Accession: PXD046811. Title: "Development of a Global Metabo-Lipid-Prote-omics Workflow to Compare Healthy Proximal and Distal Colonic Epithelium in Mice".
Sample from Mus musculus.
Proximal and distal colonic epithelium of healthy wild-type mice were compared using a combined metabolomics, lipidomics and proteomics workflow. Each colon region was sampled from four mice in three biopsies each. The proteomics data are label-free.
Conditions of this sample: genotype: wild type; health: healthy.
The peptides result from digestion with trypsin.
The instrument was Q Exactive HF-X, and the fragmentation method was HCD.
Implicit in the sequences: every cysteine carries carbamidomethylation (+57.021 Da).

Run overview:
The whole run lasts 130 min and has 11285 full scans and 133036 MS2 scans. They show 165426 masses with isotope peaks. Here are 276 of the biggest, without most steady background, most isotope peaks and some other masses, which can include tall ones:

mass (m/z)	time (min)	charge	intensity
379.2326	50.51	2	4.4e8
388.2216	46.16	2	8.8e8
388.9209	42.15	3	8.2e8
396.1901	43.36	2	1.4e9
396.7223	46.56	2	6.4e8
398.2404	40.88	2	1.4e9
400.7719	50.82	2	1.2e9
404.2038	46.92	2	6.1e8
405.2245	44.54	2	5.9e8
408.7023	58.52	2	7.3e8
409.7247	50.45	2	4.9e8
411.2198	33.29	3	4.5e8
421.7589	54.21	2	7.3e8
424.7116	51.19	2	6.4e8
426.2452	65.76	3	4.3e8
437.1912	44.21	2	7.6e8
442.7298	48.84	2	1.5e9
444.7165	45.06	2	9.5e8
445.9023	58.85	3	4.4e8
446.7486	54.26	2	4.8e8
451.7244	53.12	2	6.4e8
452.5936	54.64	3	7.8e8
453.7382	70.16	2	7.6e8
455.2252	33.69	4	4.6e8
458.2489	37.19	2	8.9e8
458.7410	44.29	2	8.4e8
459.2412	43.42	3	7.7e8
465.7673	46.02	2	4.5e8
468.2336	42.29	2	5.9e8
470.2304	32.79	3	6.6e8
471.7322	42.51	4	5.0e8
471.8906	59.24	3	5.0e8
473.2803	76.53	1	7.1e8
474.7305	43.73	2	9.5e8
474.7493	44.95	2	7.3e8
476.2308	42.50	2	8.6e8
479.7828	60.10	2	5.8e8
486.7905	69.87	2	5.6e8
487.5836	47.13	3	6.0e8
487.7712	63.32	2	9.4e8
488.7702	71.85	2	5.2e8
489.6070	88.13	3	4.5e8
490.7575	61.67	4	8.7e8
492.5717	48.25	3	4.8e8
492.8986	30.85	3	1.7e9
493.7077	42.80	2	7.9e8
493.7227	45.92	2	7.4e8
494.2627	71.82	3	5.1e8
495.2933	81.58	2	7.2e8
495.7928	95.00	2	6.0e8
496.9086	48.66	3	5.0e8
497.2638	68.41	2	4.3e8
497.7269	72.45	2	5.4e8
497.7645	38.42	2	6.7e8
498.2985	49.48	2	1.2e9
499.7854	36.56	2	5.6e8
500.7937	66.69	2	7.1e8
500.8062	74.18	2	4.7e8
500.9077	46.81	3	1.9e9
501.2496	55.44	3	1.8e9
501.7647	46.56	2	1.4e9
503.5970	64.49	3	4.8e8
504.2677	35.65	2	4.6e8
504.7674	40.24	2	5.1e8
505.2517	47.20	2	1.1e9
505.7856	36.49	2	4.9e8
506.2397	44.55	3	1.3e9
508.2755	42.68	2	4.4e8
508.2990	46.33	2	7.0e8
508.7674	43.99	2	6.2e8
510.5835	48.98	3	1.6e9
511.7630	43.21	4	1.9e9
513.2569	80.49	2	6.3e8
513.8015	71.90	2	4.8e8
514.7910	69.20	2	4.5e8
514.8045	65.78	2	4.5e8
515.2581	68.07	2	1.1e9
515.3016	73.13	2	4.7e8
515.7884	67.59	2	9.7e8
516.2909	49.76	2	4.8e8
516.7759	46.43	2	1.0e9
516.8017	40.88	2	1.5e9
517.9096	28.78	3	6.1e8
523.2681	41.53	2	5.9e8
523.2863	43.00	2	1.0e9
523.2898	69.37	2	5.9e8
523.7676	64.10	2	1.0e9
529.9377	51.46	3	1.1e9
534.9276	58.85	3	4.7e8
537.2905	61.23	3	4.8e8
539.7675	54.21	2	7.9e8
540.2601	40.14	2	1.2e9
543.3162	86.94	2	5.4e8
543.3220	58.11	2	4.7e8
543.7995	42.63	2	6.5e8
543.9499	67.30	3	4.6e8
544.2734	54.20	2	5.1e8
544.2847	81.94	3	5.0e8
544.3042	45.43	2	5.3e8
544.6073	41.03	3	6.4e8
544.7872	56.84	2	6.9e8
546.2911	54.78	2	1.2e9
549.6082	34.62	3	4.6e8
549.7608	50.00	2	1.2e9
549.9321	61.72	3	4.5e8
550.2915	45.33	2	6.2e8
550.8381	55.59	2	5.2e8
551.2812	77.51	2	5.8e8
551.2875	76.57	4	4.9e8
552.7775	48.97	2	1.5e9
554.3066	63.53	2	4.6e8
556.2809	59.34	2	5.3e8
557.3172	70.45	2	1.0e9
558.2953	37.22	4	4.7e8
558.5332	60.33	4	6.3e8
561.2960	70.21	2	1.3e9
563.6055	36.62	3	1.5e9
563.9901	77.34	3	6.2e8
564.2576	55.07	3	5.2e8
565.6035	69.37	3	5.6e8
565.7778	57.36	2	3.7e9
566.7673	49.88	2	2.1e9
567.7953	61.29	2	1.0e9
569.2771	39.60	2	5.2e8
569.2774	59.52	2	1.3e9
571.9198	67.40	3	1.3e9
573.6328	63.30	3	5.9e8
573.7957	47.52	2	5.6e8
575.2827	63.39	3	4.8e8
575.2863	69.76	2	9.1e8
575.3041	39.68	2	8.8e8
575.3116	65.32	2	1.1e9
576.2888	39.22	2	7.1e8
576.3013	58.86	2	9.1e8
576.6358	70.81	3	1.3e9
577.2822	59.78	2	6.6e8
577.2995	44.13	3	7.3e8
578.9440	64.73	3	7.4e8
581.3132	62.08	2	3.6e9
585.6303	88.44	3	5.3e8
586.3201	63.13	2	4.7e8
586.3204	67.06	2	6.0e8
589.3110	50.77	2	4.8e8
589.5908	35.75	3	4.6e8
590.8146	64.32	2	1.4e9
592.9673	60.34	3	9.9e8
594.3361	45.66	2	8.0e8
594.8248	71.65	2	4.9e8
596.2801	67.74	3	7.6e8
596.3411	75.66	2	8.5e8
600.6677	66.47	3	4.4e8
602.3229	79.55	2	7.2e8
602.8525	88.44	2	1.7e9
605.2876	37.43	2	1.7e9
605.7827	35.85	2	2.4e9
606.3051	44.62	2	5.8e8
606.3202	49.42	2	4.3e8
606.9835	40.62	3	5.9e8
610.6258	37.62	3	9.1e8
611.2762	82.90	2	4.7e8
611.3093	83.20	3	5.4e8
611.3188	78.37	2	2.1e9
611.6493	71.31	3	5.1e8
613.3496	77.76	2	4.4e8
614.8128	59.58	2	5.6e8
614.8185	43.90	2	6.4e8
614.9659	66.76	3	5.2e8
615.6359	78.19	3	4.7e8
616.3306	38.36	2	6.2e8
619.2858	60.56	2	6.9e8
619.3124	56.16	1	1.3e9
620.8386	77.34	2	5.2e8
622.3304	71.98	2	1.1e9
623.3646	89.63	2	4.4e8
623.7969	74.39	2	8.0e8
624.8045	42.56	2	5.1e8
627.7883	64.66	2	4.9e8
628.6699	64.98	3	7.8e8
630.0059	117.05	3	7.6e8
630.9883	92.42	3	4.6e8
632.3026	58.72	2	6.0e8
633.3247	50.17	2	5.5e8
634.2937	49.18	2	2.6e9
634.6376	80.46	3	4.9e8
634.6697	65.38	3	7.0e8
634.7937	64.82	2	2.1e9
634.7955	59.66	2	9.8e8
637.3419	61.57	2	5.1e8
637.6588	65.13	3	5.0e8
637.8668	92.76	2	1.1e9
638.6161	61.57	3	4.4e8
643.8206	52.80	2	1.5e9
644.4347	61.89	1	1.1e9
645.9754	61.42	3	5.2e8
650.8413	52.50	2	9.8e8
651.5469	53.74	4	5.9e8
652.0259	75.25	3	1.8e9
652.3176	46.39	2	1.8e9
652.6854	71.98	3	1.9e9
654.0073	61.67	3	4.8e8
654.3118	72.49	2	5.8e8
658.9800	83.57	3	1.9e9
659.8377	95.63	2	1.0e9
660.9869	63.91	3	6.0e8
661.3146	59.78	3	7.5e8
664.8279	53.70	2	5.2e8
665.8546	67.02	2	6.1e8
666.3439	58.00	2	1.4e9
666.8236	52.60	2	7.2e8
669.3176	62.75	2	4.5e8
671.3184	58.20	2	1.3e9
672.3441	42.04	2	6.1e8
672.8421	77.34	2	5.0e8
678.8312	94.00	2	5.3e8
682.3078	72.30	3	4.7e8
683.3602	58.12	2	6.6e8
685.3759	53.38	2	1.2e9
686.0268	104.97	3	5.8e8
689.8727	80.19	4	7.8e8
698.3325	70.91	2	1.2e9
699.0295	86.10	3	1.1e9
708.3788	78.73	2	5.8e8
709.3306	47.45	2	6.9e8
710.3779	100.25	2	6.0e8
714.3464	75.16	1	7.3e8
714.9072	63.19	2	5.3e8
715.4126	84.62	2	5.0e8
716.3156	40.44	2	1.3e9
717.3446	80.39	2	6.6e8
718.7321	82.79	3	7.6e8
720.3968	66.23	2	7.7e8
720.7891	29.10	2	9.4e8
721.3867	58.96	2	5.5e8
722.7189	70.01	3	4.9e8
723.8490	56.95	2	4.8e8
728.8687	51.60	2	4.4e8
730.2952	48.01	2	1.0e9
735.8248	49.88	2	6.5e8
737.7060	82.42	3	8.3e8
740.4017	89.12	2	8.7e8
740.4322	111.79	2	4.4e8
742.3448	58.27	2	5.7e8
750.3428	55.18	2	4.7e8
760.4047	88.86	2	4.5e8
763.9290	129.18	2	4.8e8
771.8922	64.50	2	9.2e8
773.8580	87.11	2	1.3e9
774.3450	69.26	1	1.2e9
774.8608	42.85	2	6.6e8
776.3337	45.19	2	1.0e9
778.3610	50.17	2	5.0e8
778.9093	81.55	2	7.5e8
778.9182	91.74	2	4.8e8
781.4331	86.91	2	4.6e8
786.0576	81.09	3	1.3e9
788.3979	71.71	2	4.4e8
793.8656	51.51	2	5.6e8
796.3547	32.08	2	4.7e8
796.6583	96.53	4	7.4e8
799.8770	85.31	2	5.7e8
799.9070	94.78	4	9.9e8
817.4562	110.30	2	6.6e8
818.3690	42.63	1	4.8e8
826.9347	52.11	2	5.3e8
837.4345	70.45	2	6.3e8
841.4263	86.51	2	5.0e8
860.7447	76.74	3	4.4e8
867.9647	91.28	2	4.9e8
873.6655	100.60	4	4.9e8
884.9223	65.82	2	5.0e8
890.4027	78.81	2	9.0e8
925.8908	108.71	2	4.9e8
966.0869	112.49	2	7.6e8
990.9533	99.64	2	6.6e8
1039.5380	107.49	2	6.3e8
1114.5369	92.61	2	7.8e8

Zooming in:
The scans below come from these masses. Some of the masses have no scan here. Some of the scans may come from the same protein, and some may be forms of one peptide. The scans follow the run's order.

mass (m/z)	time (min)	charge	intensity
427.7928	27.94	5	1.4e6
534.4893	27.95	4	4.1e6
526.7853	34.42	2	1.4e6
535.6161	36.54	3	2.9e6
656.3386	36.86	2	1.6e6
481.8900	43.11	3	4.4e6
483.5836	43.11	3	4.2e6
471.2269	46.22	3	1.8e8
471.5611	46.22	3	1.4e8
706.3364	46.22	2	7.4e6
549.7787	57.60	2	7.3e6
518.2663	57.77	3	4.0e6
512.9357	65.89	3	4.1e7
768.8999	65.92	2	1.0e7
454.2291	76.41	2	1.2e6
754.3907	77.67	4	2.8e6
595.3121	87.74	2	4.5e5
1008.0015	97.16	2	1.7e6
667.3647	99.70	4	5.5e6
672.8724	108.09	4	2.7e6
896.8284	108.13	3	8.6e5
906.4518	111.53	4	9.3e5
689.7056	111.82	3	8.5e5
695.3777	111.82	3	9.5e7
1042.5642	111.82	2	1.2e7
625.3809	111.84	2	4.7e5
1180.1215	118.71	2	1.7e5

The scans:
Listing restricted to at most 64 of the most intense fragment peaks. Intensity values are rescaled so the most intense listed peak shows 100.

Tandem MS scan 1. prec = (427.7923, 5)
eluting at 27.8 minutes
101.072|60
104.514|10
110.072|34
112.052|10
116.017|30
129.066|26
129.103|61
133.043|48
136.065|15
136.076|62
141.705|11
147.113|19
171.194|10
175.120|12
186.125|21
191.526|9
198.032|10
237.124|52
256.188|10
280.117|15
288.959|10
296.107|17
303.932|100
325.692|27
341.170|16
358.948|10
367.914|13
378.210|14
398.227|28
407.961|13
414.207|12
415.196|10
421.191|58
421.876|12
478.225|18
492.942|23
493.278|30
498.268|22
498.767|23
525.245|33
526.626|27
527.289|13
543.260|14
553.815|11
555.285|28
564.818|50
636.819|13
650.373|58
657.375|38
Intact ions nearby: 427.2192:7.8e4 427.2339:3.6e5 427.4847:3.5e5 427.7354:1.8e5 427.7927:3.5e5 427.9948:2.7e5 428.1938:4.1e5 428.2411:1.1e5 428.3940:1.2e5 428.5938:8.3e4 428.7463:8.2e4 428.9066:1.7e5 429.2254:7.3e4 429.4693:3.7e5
Fragment matches: 175.12 y1 | 650.37 y6 | 325.69 y6(2+) | 498.27 y9(2+) | 555.29 y10(2+) | 636.82 y11(2+) | 478.23 y12(3+) | 415.20 b3 | 543.26 b4 | 525.25 b4-18 | 101.07 immonium Q | 110.07 immonium H | 133.04 immonium C(cam) | 136.08 immonium Y | 498.77 y9(2+) iso1
First choice: EREQCCYNCGKPGHLAR, probability 99%

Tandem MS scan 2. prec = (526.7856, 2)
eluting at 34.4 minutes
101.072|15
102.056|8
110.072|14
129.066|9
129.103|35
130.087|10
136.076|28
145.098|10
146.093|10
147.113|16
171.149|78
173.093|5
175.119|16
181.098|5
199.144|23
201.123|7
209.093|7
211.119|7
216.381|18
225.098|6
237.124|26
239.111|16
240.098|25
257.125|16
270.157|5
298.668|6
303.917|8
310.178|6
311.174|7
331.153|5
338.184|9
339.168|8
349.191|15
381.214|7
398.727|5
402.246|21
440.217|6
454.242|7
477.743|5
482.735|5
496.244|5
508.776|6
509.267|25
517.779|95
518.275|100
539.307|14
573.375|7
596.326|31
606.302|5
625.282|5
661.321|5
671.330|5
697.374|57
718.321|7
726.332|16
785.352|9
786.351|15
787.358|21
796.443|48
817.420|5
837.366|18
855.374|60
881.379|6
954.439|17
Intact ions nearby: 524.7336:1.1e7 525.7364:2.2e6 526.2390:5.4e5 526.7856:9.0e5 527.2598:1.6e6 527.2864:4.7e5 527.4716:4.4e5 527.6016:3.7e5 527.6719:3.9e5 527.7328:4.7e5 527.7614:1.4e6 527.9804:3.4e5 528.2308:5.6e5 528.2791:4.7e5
Fragment matches: 175.12 y1 | 402.25 y4 | 539.31 y5 | 270.16 y5(2+) | 596.33 y6 | 298.67 y6(2+) | 697.37 y7 | 349.19 y7(2+) | 796.44 y8 | 398.73 y8(2+) | 257.13 b2 | 454.24 y9-17(2+) | 239.11 b2-18 | 240.10 b2-17 | 338.18 b3-18 | 339.17 b3-17 | 440.22 b4-17 | 101.07 a1 | 517.78 precursor-18(2+) | 518.28 precursor-17(2+) | 201.12 int(VT) | 110.07 immonium H
First choice: QQVTGHGGLR, probability 99%

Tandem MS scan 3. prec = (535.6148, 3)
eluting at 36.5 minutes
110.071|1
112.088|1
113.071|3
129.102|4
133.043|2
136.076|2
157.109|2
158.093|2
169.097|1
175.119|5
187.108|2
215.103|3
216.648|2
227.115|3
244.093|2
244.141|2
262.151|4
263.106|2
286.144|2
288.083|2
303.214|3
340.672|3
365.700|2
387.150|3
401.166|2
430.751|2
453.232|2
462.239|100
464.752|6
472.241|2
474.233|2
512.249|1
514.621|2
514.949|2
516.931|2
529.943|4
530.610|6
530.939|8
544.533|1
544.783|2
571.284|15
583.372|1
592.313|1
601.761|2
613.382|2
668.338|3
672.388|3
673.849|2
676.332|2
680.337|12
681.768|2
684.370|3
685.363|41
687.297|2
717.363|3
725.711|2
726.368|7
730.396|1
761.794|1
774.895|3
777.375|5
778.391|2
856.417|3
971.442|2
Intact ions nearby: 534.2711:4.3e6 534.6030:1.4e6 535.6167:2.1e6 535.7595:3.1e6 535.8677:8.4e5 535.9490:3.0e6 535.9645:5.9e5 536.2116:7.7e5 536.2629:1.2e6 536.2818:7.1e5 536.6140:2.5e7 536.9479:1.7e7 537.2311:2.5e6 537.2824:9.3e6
Fragment matches: 175.12 y1 | 262.15 y2 | 430.75 y7(2+) | 157.11 y1-18 | 158.09 y1-17 | 244.14 y2-18 | 529.94 precursor-17(3+) | 112.09 immonium R-17
First choice: REIGSSDREVLTSR, probability 60%; else other, probability 40%
Likely interfering peptide: VDGDLPPDSR (2+), giving 215.10 b2 | 387.15 b4 | 474.23 y4 | 571.28 y5 | 684.37 y6 | 856.42 y8 | 971.44 y9

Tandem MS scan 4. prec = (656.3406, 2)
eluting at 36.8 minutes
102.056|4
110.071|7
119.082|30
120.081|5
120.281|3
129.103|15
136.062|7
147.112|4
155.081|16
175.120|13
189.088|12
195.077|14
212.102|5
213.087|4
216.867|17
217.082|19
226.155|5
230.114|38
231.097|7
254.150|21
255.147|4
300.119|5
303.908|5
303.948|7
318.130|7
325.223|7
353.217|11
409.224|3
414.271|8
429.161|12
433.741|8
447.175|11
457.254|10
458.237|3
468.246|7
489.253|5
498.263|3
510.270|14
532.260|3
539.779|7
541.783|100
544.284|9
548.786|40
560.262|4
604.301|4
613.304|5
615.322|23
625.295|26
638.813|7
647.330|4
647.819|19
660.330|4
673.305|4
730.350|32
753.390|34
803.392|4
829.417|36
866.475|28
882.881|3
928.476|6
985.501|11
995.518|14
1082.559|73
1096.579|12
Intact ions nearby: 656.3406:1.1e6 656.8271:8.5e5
Fragment matches: 175.12 y1 | 457.25 y4 | 544.28 y5 | 615.32 y6 | 730.35 y7 | 829.42 y8 | 928.48 y9 | 985.50 y10 | 1082.56 y11 | 541.78 y11(2+) | 230.11 b2 | 212.10 b2-18 | 213.09 b2-17 | 647.33 precursor-18(2+) | 647.82 precursor-17(2+) | 155.08 int(PG) | 254.15 int(PGV) | 353.22 int(PGVV) | 468.25 int(PGVVD)
First choice: TQPGVVDASPGQR, probability 90%

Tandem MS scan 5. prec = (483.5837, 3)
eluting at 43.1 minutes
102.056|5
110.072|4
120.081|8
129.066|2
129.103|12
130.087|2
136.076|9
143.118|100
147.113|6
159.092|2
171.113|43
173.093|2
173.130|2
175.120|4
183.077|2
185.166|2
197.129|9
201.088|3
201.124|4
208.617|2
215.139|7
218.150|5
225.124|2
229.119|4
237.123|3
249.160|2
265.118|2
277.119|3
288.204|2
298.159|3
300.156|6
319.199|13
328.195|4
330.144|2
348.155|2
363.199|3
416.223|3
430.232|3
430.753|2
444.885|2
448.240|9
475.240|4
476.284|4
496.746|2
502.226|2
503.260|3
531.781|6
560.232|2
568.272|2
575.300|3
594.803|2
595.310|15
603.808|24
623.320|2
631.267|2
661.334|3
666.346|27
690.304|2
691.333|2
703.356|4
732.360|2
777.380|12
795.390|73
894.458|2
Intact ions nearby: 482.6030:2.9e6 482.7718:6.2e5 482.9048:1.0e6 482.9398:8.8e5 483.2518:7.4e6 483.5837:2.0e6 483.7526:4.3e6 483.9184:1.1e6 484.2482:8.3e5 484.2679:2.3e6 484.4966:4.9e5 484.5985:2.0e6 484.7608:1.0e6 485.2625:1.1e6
Fragment matches: 175.12 y1 | 363.20 y3 | 476.28 y4 | 430.75 y7(2+) | 531.78 y9(2+) | 575.30 y10(2+) | 603.81 y11(2+) | 300.16 b3 | 594.80 y11-18(2+) | 225.12 b2-18 | 102.06 a1 | 215.14 a2
First choice: EIGSSDREVLTSR, probability 90%
Likely interfering peptide: AVEAFETAK (2+), giving 147.11 y1 | 171.11 b2 | 218.15 y2 | 319.20 y3 | 448.24 y4 | 595.31 y5 | 666.35 y6 | 795.39 y7 | 894.46 y8

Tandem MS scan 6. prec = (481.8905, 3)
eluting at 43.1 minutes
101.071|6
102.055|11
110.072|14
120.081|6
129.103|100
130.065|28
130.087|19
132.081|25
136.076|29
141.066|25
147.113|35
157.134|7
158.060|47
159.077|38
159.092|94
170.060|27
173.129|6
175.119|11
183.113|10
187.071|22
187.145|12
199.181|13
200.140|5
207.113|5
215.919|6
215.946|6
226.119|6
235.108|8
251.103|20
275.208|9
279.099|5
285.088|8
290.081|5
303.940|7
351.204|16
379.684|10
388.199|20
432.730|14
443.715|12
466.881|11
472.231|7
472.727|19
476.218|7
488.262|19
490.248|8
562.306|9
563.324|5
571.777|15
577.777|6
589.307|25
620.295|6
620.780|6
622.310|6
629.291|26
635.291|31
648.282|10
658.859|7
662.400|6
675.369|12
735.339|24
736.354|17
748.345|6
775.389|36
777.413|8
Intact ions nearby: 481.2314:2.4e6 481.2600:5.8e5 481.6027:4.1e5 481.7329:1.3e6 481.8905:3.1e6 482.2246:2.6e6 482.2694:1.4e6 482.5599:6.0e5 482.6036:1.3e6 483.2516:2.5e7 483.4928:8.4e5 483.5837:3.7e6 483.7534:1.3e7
Fragment matches: 147.11 y1 | 275.21 y2 | 622.31 y4 | 736.35 y5 | 432.73 y6(2+) | 490.25 y7(2+) | 571.78 y8(2+) | 629.29 y9(2+) | 129.10 y1-18 | 130.09 y1-17 | 620.30 y9-18(2+) | 620.78 y9-17(2+) | 476.22 precursor-17(3+) | 102.06 immonium E | 136.08 immonium Y | 159.09 immonium W
First choice: WDYDKNEW[+31.9898]KK, probability 85%; else other, probability 15%

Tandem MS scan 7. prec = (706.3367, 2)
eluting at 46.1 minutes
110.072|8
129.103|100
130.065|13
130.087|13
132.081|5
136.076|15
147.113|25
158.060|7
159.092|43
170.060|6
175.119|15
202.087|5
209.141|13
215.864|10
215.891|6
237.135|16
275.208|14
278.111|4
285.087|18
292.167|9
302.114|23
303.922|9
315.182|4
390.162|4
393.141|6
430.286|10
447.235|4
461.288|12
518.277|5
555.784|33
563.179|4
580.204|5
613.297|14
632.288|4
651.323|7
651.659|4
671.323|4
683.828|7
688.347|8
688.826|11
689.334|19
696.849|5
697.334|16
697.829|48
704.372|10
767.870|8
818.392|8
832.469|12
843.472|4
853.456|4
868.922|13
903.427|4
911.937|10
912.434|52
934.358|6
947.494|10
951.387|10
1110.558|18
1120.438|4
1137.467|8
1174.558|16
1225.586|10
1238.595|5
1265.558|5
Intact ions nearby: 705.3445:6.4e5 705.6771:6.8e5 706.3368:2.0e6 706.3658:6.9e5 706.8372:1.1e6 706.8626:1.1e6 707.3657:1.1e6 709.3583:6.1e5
Against scan 6, the neutral mass is about 31.99 Da lighter. The peaks in common include scan 6's y1 and y2. Shifted by that mass, divided by the ion's charge: scan 6's y5 to 704.37, y8(2+) to 555.78, y9(2+) to 613.30.
Fragment matches: 147.11 y1 | 275.21 y2 | 461.29 y3 | 704.37 y5 | 832.47 y6 | 947.49 y7 | 1110.56 y8 | 555.78 y8(2+) | 1225.59 y9 | 613.30 y9(2+) | 302.11 b2 | 580.20 b4 | 951.39 b7 | 1137.47 b8 | 1265.56 b9 | 129.10 y1-18 | 130.09 y1-17 | 934.36 b7-17 | 1120.44 b8-17 | 697.33 precursor-18(2+) | 697.83 precursor-17(2+) | 315.18 int(WK) | 136.08 immonium Y | 159.09 immonium W
First choice: WDYDKNEWKK, probability 99%

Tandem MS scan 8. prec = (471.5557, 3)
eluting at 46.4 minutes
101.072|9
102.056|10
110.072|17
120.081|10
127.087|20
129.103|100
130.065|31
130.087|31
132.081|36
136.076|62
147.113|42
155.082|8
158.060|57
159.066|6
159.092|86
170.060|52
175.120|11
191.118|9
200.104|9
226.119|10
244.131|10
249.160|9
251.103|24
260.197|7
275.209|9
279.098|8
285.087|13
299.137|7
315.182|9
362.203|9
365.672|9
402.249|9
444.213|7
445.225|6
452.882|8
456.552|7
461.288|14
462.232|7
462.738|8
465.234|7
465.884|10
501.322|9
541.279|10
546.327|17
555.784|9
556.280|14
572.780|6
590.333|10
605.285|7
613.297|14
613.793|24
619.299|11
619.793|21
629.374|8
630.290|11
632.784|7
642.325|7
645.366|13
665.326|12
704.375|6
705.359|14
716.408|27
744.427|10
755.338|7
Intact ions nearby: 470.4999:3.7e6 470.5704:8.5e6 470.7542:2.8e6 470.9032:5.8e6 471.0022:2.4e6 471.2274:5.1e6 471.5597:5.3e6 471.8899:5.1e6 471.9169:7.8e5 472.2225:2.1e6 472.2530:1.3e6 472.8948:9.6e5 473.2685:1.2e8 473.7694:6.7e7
Against scan 7, this peptide measures about 0.99 Da heavier. Shared peaks include that scan's y1, y2 and y3. Moved by the same mass, divided by the ion's charge: scan 7's y5 to 705.36, y8(2+) to 556.28, y9(2+) to 613.79.
Fragment matches: 147.11 y1 | 275.21 y2 | 461.29 y3 | 590.33 y4 | 705.36 y5 | 556.28 y8(2+) | 613.79 y9(2+) | 129.10 y1-18 | 130.09 y1-17 | 465.88 precursor-17(3+) | 102.06 immonium E | 136.08 immonium Y | 159.09 immonium W
First choice: WDYDKN[+0.9840]EWKK, probability 95%

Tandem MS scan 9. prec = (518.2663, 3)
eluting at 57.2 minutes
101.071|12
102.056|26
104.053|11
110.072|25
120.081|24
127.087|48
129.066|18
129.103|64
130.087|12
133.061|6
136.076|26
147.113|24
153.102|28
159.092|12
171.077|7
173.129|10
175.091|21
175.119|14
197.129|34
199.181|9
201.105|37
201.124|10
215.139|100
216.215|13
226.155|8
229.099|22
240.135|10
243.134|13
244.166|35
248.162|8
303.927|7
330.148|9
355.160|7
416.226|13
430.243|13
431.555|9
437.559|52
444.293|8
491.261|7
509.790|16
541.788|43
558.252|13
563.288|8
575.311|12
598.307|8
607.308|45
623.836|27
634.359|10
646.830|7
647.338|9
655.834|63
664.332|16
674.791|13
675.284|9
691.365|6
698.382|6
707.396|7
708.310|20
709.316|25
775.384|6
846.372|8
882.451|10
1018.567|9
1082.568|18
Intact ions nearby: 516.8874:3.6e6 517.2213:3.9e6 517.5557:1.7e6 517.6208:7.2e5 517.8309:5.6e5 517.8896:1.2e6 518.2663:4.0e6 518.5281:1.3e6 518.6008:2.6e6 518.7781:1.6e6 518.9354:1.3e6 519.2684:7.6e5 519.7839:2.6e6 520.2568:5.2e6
Fragment matches: 147.11 y1 | 248.16 y2 | 563.29 y5 | 882.45 y7 | 491.26 y8(2+) | 1082.57 y9 | 541.79 y9(2+) | 607.31 y10(2+) | 655.83 y11(2+) | 437.56 y11(3+) | 243.13 b2 | 129.10 y1-18 | 130.09 y1-17 | 1018.57 y9-64 | 509.79 y9-64(2+) | 575.31 y10-64(2+) | 598.31 y10-18(2+) | 623.84 y11-64(2+) | 646.83 y11-18(2+) | 102.06 a1 | 215.14 a2 | 330.15 int(PMT) | 104.05 immonium M | 136.08 immonium Y | 647.34 y11-18(2+) iso1
First choice: EIPMTVYRPAM[+15.9949]TK, probability 99%

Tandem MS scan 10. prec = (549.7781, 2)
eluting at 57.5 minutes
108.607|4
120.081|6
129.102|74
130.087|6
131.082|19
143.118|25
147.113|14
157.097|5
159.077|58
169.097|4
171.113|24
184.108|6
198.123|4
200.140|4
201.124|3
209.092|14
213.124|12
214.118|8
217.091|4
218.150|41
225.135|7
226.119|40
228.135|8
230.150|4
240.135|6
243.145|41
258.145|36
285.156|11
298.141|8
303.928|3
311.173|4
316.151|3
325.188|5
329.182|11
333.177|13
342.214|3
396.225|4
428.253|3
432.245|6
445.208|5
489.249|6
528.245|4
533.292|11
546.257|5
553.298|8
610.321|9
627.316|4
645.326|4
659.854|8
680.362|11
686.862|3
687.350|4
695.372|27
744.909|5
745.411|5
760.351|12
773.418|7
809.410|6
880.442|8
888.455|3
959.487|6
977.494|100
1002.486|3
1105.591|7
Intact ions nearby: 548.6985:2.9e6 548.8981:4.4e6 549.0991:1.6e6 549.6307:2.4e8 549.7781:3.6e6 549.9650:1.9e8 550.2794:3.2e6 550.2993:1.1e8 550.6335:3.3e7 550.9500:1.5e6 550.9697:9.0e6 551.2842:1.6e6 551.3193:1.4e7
Fragment matches: none
First choice: no reliable match
A peptide near this m/z would explain some peaks: TGVAVNKPAEFTVDAK (3+), giving 147.11 y1 | 159.08 b2 | 218.15 y2 | 258.15 b3 | 329.18 b4 | 333.18 y3 | 428.25 b5 | 432.25 y4 | 533.29 y5 | 680.36 y6 | 809.41 y7 | 880.44 y8 | 977.49 y9 | 1105.59 y10

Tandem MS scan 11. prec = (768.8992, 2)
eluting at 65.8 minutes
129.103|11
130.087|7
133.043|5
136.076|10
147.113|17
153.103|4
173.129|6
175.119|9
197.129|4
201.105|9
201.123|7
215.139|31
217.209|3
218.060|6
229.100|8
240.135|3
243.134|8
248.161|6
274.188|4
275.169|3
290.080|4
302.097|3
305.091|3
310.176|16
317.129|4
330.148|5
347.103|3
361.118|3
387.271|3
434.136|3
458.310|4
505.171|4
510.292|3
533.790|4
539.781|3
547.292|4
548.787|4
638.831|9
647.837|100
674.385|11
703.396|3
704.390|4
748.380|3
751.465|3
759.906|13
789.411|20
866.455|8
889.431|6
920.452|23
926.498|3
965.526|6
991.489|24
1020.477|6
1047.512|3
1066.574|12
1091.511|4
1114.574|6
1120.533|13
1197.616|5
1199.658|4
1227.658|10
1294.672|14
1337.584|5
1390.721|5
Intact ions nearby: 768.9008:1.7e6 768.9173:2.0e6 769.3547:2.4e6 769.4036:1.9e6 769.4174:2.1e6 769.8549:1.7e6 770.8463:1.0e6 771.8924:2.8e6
Compared with scan 9, the neutral mass is about 15.99 Da lighter. Recurring here: that scan's b2, y1 and y2. Moved by the same mass, divided by the ion's charge: that scan's y5 to 547.29, y7 to 866.46, y9 to 1066.57, y9(2+) to 533.79, y11(2+) to 647.84.
Fragment matches: 147.11 y1 | 248.16 y2 | 547.29 y5 | 703.40 y6 | 866.46 y7 | 965.53 y8 | 1066.57 y9 | 533.79 y9(2+) | 1197.62 y10 | 1294.67 y11 | 647.84 y11(2+) | 243.13 b2 | 129.10 y1-18 | 130.09 y1-17 | 638.83 y11-18(2+) | 1390.72 y12-17 | 215.14 a2 | 201.11 int(PM-28) | 229.10 int(PM) | 330.15 int(PMT) | 748.38 int(PMTVYR) | 136.08 immonium Y
First choice: EIPMTVYRPAMTK, probability 99%
Likely interfering peptide: LSGCEAMDSEALVR (2+), giving 175.12 y1 | 201.12 b2 | 274.19 y2 | 387.27 y3 | 458.31 y4 | 674.39 y6 | 789.41 y7 | 920.45 y8 | 991.49 y9 | 1120.53 y10 | 1337.58 y12

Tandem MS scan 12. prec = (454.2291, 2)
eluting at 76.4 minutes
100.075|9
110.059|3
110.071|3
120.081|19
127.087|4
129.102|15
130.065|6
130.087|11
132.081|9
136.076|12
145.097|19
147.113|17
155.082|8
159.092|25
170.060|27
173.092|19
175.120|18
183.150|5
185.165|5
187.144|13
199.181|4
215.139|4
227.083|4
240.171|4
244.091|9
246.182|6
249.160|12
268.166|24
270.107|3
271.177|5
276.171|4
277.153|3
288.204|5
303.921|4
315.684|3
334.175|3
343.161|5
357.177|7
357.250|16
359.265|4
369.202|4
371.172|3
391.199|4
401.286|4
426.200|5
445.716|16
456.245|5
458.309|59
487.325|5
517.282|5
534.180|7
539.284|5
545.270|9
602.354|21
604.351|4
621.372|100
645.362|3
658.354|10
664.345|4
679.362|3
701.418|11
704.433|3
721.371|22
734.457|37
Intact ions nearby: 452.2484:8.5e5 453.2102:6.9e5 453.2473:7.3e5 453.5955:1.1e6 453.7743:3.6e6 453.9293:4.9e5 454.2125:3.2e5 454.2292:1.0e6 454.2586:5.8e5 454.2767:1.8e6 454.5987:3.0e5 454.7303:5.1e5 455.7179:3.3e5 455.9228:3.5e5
Fragment matches: 147.11 y1 | 357.25 y3 | 517.28 y4 | 664.35 y5 | 721.37 y6 | 129.10 y1-18 | 130.09 y1-17 | 445.72 precursor-17(2+) | 120.08 immonium F | 159.09 immonium W
First choice: WGFCPIK, probability 99%
Likely interfering peptide: FKDPGLVDQLVK (3+), giving 246.18 y2 | 276.17 b2 | 359.27 y3 | 391.20 b3 | 487.33 y4 | 545.27 b5 | 602.35 y5 | 658.35 b6 | 701.42 y6

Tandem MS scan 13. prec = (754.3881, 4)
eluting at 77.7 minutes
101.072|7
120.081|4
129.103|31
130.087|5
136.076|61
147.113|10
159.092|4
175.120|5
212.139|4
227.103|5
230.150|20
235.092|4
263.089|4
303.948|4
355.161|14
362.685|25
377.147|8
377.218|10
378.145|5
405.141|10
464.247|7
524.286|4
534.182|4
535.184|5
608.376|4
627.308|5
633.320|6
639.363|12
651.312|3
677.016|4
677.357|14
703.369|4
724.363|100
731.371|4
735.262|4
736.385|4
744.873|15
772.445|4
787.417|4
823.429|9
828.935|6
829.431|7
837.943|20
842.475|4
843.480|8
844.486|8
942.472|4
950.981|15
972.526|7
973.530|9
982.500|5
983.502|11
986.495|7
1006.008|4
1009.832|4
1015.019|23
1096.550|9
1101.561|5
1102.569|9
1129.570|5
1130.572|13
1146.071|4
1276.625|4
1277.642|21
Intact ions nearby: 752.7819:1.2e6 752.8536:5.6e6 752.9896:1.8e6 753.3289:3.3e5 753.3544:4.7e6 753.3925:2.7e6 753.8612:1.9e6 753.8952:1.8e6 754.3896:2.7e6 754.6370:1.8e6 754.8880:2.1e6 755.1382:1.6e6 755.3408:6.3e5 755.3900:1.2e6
Fragment matches: 175.12 y1 | 377.22 y3 | 464.25 y4 | 627.31 y5 | 724.36 y6 | 362.69 y6(2+) | 823.43 y7 | 986.50 y8 | 787.42 b13(2+) | 837.94 b14(2+) | 950.98 b16(2+) | 1015.02 b17(2+) | 677.02 b17(3+) | 1096.55 b18(2+) | 731.37 b18(3+) | 828.94 b14-18(2+) | 829.43 b14-17(2+) | 942.47 b16-17(2+) | 1006.01 b17-18(2+) | 227.10 int(PE) | 355.16 int(PEQ) | 101.07 immonium Q | 120.08 immonium F | 136.08 immonium Y | 159.09 immonium W
First choice: KFIWTNHKFNVSATPEQYVPYSTTR, probability 90%
Likely interfering peptide: TKFFGTFPGNYVK (2+), giving 147.11 y1 | 230.15 b2 | 524.29 b4 | 982.50 y9 | 983.50 b9 | 1129.57 y10

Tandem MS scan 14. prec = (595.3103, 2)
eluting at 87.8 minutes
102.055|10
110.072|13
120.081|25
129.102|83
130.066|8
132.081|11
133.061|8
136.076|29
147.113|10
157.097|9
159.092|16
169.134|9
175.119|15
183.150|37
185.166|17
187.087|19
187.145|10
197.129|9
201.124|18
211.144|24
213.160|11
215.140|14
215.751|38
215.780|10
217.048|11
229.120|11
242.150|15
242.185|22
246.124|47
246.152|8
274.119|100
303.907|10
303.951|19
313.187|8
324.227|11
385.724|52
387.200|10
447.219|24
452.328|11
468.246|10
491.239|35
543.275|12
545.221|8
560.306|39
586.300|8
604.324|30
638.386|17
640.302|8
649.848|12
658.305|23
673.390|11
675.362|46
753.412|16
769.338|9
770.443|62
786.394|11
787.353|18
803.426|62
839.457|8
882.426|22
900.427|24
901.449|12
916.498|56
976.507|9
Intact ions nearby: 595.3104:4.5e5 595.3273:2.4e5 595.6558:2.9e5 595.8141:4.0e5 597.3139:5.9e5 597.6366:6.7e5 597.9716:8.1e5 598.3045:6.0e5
Fragment matches: 175.12 y1 | 491.24 y4 | 604.32 y5 | 675.36 y6 | 803.43 y7 | 916.50 y8 | 274.12 b2 | 387.20 b3 | 586.30 b5 | 786.39 y7-17 | 543.28 y9-17(2+) | 246.12 a2 | 242.15 int(ALG) | 313.19 int(IQA) | 159.09 immonium W
First choice: SWIQALGVCR, probability 99%

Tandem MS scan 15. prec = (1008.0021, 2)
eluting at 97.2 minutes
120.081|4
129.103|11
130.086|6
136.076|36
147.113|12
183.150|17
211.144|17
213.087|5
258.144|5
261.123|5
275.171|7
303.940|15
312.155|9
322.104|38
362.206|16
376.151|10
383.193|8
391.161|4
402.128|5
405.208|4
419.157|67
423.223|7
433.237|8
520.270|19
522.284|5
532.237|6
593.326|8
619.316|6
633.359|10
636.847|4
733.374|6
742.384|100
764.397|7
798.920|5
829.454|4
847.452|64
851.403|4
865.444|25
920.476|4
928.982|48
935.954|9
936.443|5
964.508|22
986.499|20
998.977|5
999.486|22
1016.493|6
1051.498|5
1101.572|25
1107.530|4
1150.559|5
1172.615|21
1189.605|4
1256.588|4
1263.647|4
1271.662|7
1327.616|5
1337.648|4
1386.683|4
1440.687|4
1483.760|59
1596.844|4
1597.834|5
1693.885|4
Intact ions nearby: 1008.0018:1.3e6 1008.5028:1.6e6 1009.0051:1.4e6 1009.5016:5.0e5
Fragment matches: 147.11 y1 | 275.17 y2 | 362.21 y3 | 433.24 y4 | 520.27 y5 | 633.36 y6 | 764.40 y7 | 865.44 y8 | 964.51 y9 | 1101.57 y10 | 1172.62 y11 | 1271.66 y12 | 1386.68 y13 | 1483.76 y14 | 742.38 y14(2+) | 1596.84 y15 | 798.92 y15(2+) | 1693.89 y16 | 847.45 y16(2+) | 928.98 y17(2+) | 322.10 b2 | 419.16 b3 | 532.24 b4 | 1051.50 b9 | 1150.56 b10 | 129.10 y1-18 | 130.09 y1-17 | 258.14 y2-17 | 733.37 y14-18(2+) | 920.48 y17-17(2+) | 391.16 a3 | 998.98 precursor-18(2+) | 999.49 precursor-17(2+) | 183.15 int(PL-28) | 211.14 int(PL) | 213.09 int(PD) | 261.12 int(YP) | 312.16 int(PDV) | 383.19 int(PDVA) | 423.22 int(PLPD) | 593.33 int(PLPDVA) | 619.32 int(PDVAHV) | 136.08 immonium Y | 1597.83 y15 iso1
First choice: [+43.0058]-DYPLPDVAHVTMLSASQK, probability 90%

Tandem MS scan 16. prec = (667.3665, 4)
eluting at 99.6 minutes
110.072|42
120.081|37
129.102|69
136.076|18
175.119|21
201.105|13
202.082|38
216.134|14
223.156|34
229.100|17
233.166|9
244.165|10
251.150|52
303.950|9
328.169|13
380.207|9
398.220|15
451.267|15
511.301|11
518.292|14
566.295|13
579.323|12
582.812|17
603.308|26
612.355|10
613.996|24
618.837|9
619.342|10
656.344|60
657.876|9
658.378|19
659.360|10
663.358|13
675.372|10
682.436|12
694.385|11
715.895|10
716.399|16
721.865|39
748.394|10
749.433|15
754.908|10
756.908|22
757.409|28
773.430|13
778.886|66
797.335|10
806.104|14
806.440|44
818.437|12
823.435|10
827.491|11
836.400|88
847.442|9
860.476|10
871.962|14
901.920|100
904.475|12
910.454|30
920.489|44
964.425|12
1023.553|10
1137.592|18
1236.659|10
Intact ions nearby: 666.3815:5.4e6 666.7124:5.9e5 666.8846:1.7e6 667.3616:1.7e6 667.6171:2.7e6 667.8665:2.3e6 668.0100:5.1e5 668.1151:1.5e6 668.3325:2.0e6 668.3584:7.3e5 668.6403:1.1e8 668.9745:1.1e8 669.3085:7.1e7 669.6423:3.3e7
Fragment matches: 175.12 y1 | 451.27 y3 | 566.30 y4 | 694.39 y5 | 823.44 y6 | 910.45 y7 | 1023.55 y8 | 1137.59 y9 | 1236.66 y10 | 618.84 y10(2+) | 675.37 y11(2+) | 756.91 y12(2+) | 806.44 y13(2+) | 871.96 y14(2+) | 920.49 y15(2+) | 614.00 y15(3+) | 806.10 y20(3+) | 251.15 b2 | 398.22 b3 | 511.30 b4 | 612.36 b5 | 827.49 b7 | 659.36 b11(2+) | 715.90 b12(2+) | 748.39 y12-17(2+) | 380.21 b3-18 | 223.16 a2 | 201.11 int(PM-28) | 216.13 int(SK) | 229.10 int(PM) | 328.17 int(PMV) | 110.07 immonium H | 120.08 immonium F | 136.08 immonium Y | 619.34 y10(2+) iso1 | 716.40 b12(2+) iso1 | 757.41 y12(2+) iso1
First choice: HLFLTSKPMVYLVNLSEKDYIR, probability 99%

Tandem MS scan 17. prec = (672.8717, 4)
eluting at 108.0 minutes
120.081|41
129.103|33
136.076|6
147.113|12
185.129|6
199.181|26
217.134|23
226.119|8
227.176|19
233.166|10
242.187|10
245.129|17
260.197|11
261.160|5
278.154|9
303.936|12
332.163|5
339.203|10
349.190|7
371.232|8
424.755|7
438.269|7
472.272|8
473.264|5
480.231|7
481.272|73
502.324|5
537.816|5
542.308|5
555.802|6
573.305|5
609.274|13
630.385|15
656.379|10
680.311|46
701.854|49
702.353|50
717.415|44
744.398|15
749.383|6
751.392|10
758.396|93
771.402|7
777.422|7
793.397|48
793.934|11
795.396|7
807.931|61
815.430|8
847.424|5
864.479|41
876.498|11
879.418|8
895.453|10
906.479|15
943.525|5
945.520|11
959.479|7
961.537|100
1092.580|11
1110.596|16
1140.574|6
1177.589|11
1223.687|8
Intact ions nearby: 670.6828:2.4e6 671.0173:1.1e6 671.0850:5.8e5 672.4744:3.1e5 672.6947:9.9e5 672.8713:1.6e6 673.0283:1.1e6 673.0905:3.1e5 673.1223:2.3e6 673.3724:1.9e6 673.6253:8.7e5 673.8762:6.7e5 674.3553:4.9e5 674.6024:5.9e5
Fragment matches: 147.11 y1 | 260.20 y2 | 502.32 y4 | 630.39 y6 | 717.42 y7 | 864.48 y8 | 961.54 y9 | 481.27 y9(2+) | 537.82 y10(2+) | 242.19 b2 | 371.23 b3 | 656.38 b5 | 771.40 b6 | 1177.59 b9 | 701.85 b12(2+) | 758.40 b13(2+) | 807.93 b14(2+) | 129.10 y1-18 | 943.53 y9-18 | 472.27 y9-18(2+) | 185.13 int(AL) | 217.13 int(PF-28) | 226.12 int(PGA) | 245.13 int(PF) | 332.16 int(PFS) | 339.20 int(PGAL) | 438.27 int(PGALV) | 573.31 int(PFSGAL) | 120.08 immonium F | 136.08 immonium Y | 702.35 b12(2+) iso1
First choice: IKEWVDKYDPGALVIPFSGALELK, probability 99%
Likely interfering peptide: LLVEHQGVSFLLAEMAMK (3+), giving 227.18 b2 | 278.15 y2 | 349.19 y3 | 480.23 y4 | 609.27 y5 | 680.31 y6 | 777.42 b7 | 793.40 y7 | 876.50 b8 | 906.48 y8 | 1110.60 b10 | 1140.57 y10 | 1223.69 b11

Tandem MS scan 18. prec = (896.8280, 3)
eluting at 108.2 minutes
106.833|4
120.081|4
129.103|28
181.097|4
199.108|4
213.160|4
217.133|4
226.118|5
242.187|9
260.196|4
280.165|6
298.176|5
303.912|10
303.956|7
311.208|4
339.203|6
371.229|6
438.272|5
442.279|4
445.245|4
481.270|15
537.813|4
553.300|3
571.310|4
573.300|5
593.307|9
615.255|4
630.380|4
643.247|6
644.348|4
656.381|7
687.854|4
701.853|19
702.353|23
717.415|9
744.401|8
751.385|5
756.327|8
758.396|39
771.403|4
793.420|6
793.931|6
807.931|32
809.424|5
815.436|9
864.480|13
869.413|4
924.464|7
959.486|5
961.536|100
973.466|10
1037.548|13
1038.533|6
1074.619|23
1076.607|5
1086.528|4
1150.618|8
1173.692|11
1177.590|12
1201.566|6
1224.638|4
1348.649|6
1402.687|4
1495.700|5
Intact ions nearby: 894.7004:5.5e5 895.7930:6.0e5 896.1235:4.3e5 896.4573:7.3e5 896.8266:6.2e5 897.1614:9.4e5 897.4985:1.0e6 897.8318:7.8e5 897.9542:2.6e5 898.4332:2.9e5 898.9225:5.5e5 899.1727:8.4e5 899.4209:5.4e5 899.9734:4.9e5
Same neutral mass as scan 17, at another charge and at about the same time. Shared peaks include scan 17's b14(2+), y2, y6, y7, y8, y9, y9(2+) and y10(2+).
Fragment matches: 260.20 y2 | 630.38 y6 | 717.42 y7 | 864.48 y8 | 961.54 y9 | 481.27 y9(2+) | 1074.62 y10 | 537.81 y10(2+) | 1173.69 y11 | 242.19 b2 | 371.23 b3 | 656.38 b5 | 771.40 b6 | 1177.59 b9 | 701.85 b12(2+) | 758.40 b13(2+) | 807.93 b14(2+) | 1150.62 b21(2+) | 129.10 y1-18 | 213.16 int(LV) | 226.12 int(PGA) | 339.20 int(PGAL) | 438.27 int(PGALV) | 445.25 int(IPFS) | 573.30 int(PFSGAL) | 120.08 immonium F | 702.35 b12(2+) iso1
First choice: IKEWVDKYDPGALVIPFSGALELK, probability 99%

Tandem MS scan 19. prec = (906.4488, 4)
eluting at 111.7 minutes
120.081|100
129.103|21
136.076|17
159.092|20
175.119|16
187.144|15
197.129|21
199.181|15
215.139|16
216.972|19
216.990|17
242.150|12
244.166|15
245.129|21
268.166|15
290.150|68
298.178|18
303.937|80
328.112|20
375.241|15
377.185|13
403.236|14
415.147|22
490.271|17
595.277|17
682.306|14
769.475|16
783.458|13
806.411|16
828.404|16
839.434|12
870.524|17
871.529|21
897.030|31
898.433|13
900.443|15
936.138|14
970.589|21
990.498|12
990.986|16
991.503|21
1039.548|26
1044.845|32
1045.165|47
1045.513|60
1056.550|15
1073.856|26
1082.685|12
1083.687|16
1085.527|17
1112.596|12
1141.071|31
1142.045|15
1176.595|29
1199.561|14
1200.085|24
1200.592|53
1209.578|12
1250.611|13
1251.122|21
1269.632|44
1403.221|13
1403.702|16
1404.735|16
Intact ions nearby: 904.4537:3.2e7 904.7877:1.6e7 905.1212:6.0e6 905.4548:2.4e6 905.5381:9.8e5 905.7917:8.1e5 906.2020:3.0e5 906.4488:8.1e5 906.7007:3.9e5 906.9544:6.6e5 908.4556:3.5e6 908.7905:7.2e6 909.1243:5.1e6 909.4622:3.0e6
Fragment matches: 244.17 y2 | 839.43 y15(2+) | 990.50 y18(2+) | 1141.07 y21(2+) | 1176.60 y22(2+) | 1269.63 y23(2+) | 1403.22 y26(2+) | 1044.85 y29(3+) | 1073.86 y30(3+) | 290.15 b3 | 403.24 b4 | 490.27 b5 | 129.10 y1-18 | 375.24 a4 | 242.15 int(AGL) | 268.17 int(PAV) | 298.18 int(LSP) | 328.11 int(PDD) | 415.15 int(SPDD) | 120.08 immonium F | 159.09 immonium W
First choice: AAFLSPDDPAVWAGLMAACHADDKLALLNNTQPK as its M+1 isotope, probability 90%

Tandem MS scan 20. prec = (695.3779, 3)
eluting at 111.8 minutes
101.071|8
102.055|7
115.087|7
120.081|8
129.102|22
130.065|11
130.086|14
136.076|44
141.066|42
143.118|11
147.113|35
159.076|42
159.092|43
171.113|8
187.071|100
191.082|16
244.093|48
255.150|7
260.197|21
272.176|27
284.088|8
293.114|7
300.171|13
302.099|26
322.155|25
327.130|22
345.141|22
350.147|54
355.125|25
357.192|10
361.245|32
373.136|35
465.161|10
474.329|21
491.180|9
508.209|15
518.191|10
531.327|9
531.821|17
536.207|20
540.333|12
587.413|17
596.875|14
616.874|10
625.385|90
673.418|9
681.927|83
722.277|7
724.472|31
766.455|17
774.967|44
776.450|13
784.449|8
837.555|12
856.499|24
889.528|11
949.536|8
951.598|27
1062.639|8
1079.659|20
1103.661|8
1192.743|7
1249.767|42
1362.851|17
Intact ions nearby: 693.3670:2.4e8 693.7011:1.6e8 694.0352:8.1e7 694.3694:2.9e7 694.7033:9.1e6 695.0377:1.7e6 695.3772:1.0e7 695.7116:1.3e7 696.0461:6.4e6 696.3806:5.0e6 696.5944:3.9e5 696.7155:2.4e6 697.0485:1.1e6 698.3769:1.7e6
Fragment matches: 147.11 y1 | 260.20 y2 | 361.25 y3 | 474.33 y4 | 587.41 y5 | 724.47 y6 | 837.56 y7 | 951.60 y8 | 1079.66 y9 | 540.33 y9(2+) | 1192.74 y10 | 596.88 y10(2+) | 1249.77 y11 | 625.39 y11(2+) | 1362.85 y12 | 681.93 y12(2+) | 774.97 y13(2+) | 856.50 y14(2+) | 949.54 y16(2+) | 187.07 b2 | 244.09 b3 | 373.14 b4 | 722.28 b6 | 129.10 y1-18 | 130.09 y1-17 | 1062.64 y9-17 | 531.33 y9-18(2+) | 531.82 y9-17(2+) | 616.87 y11-17(2+) | 673.42 y12-17(2+) | 766.46 y13-17(2+) | 355.13 b4-18 | 518.19 b5-18 | 159.08 a2 | 345.14 a4 | 143.12 int(LG-28) | 171.11 int(LG) | 272.18 int(WL-28) | 284.09 int(DGE-18) | 293.11 int(EY) | 300.17 int(WL) | 302.10 int(DGE) | 357.19 int(WLG) | 465.16 int(DGEY) | 101.07 immonium Q | 102.06 immonium E | 136.08 immonium Y | 159.09 immonium W
First choice: ADGEYWLGLQNLHLLTLK, probability 99%

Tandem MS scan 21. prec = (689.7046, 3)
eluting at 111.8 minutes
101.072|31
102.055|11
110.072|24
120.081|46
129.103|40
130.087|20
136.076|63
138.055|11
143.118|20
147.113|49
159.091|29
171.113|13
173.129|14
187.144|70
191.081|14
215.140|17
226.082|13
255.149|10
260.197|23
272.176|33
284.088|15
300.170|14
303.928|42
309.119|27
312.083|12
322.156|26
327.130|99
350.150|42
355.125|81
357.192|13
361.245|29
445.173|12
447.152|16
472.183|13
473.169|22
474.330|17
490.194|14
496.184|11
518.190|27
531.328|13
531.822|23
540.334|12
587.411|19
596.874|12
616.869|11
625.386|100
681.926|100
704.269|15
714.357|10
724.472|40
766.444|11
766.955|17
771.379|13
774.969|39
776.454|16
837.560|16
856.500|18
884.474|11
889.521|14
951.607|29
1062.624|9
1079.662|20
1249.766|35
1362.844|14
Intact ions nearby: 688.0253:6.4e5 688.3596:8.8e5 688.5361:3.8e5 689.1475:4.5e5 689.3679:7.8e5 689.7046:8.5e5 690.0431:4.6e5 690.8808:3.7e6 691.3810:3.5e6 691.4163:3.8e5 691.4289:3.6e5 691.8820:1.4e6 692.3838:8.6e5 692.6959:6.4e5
Fragment matches: none
First choice: no reliable match

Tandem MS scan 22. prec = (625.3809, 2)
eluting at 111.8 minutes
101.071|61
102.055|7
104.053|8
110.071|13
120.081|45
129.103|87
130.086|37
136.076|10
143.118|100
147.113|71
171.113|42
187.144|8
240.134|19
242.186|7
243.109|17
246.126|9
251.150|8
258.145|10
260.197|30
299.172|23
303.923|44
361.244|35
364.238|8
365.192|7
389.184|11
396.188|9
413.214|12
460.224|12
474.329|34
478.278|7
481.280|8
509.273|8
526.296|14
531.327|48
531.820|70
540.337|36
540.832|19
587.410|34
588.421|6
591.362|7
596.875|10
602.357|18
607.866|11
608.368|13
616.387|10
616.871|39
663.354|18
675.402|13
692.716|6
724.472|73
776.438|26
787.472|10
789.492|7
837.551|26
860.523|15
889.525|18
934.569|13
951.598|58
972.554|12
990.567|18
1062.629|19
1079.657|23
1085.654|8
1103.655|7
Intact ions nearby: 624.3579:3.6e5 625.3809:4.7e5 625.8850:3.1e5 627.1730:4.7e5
Relative to scan 20, the neutral mass is about 834.36 Da lighter. Recurring here: scan 20's y4, y5, y6, y7, y8, y9, y9(2+) and y10(2+).
Fragment matches: 147.11 y1 | 260.20 y2 | 361.24 y3 | 474.33 y4 | 587.41 y5 | 724.47 y6 | 837.55 y7 | 951.60 y8 | 1079.66 y9 | 540.34 y9(2+) | 596.88 y10(2+) | 171.11 b2 | 299.17 b3 | 413.21 b4 | 526.30 b5 | 663.35 b6 | 776.44 b7 | 889.53 b8 | 990.57 b9 | 1103.66 b10 | 129.10 y1-18 | 130.09 y1-17 | 242.19 y2-18 | 934.57 y8-17 | 1062.63 y9-17 | 531.33 y9-18(2+) | 531.82 y9-17(2+) | 396.19 b4-17 | 509.27 b5-17 | 972.55 b9-18 | 1085.65 b10-18 | 143.12 a2 | 616.39 precursor-18(2+) | 616.87 precursor-17(2+) | 243.11 int(QN) | 251.15 int(LH) | 365.19 int(NLH) | 478.28 int(NLHL) | 101.07 immonium Q | 110.07 immonium H
First choice: GLQNLHLLTLK, probability 90%

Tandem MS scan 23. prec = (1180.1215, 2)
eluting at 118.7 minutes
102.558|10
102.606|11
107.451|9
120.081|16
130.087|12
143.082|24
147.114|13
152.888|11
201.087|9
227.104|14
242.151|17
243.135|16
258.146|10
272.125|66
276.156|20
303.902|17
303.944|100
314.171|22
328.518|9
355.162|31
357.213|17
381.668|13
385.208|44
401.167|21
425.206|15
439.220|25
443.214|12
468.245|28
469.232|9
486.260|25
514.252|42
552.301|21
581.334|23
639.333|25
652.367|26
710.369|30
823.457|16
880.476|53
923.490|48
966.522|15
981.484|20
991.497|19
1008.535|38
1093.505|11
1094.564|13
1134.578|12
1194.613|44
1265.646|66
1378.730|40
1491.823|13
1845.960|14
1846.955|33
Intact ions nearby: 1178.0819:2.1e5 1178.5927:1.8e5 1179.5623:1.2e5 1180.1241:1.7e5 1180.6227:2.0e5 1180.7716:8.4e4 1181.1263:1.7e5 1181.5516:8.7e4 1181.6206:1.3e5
Fragment matches: 147.11 y1 | 276.16 y2 | 439.22 y3 | 552.30 y4 | 639.33 y5 | 710.37 y6 | 823.46 y7 | 880.48 y8 | 1008.54 y9 | 1194.61 y10 | 1265.65 y11 | 1378.73 y12 | 1491.82 y13 | 1845.96 y16 | 923.49 y16(2+) | 143.08 b2 | 272.13 b3 | 385.21 b4 | 514.25 b5 | 981.48 b9 | 1094.56 b10 | 130.09 y1-17 | 258.15 y2-18 | 991.50 y9-17 | 357.21 a4 | 201.09 int(AE) | 227.10 int(EP) | 242.15 int(QL) | 243.14 int(EL) | 314.17 int(AEL) | 355.16 int(PEQ) | 443.21 int(AELE) | 468.25 int(PEQL) | 469.23 int(ELEP) | 652.37 int(PEQLLA)
First choice: AAELEPEQLLAWQGLASLYEK, probability 90%

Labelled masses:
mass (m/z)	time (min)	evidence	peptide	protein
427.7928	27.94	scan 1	EREQCCYNCGKPGHLAR	Cnbp
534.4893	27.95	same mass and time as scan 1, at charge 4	EREQCCYNCGKPGHLAR	Cnbp
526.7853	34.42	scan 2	QQVTGHGGLR	Ndufa12
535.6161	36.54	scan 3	REIGSSDREVLTSR (uncertain)	Pnpt1, if the peptide is right
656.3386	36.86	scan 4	TQPGVVDASPGQR	Papln
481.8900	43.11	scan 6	WDYDKNEW[+31.9898]KK	Cox4i1
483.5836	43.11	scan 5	EIGSSDREVLTSR	Pnpt1
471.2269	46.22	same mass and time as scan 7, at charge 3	WDYDKNEWKK	Cox4i1
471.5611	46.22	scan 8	WDYDKN[+0.9840]EWKK	Cox4i1
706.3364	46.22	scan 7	WDYDKNEWKK	Cox4i1
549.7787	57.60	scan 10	no label	-
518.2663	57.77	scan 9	EIPMTVYRPAM[+15.9949]TK	Postn (or a close relative)
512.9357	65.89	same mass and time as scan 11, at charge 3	EIPMTVYRPAMTK	Postn (or a close relative)
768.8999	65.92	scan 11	EIPMTVYRPAMTK	Postn (or a close relative)
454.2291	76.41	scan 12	WGFCPIK	Mrc2
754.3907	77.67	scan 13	KFIWTNHKFNVSATPEQYVPYSTTR	Ndufa12
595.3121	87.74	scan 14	SWIQALGVCR	Mrc2
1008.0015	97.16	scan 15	[+43.0058]-DYPLPDVAHVTMLSASQK	Cox4i1
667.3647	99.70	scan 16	HLFLTSKPMVYLVNLSEKDYIR	Ola1
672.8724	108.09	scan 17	IKEWVDKYDPGALVIPFSGALELK	Ola1
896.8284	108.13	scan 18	IKEWVDKYDPGALVIPFSGALELK	Ola1
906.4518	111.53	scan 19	AAFLSPDDPAVWAGLMAACHADDKLALLNNTQPK as its M+1 isotope	Skic3
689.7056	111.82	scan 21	no label	-
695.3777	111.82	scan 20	ADGEYWLGLQNLHLLTLK	Mfap4
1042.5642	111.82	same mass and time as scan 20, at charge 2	ADGEYWLGLQNLHLLTLK	Mfap4
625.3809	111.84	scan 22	GLQNLHLLTLK	Mfap4
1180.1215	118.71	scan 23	AAELEPEQLLAWQGLASLYEK	Skic3

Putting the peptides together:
- Scans 2 and 13: 2 peptides of NADH dehydrogenase [ubiquinone] 1 alpha subcomplex subunit 12 (Ndufa12, Q7TMF3). These scans cover residues 12-21 and 107-131 of its 145 residues.
- Scans 6, 7, 8 and 15: 2 peptides of Cytochrome c oxidase subunit 4 isoform 1, mitochondrial (Cox4i1, P19783). These scans cover residues 43-60 and 160-169 of its 169 residues.
- Scans 12 and 14: 2 peptides of C-type mannose receptor 2 (Mrc2, Q64449). These scans cover residues 224-230 and 695-704 of its 1479 residues.
- Scans 16, 17 and 18: 2 peptides of Obg-like ATPase 1 (Ola1, Q9CZ30). These scans cover residues 217-238 and 247-270 of its 396 residues.
- Scans 19 and 23: 2 peptides of Superkiller complex protein 3 (Skic3, F8VPK0). These scans cover residues 66-86 and 1261-1294 of its 1563 residues.
- Scans 20 and 22: 2 peptides of Microfibril-associated glycoprotein 4 (Mfap4, Q9D1H9). These scans cover residues 108-125 of its 257 residues.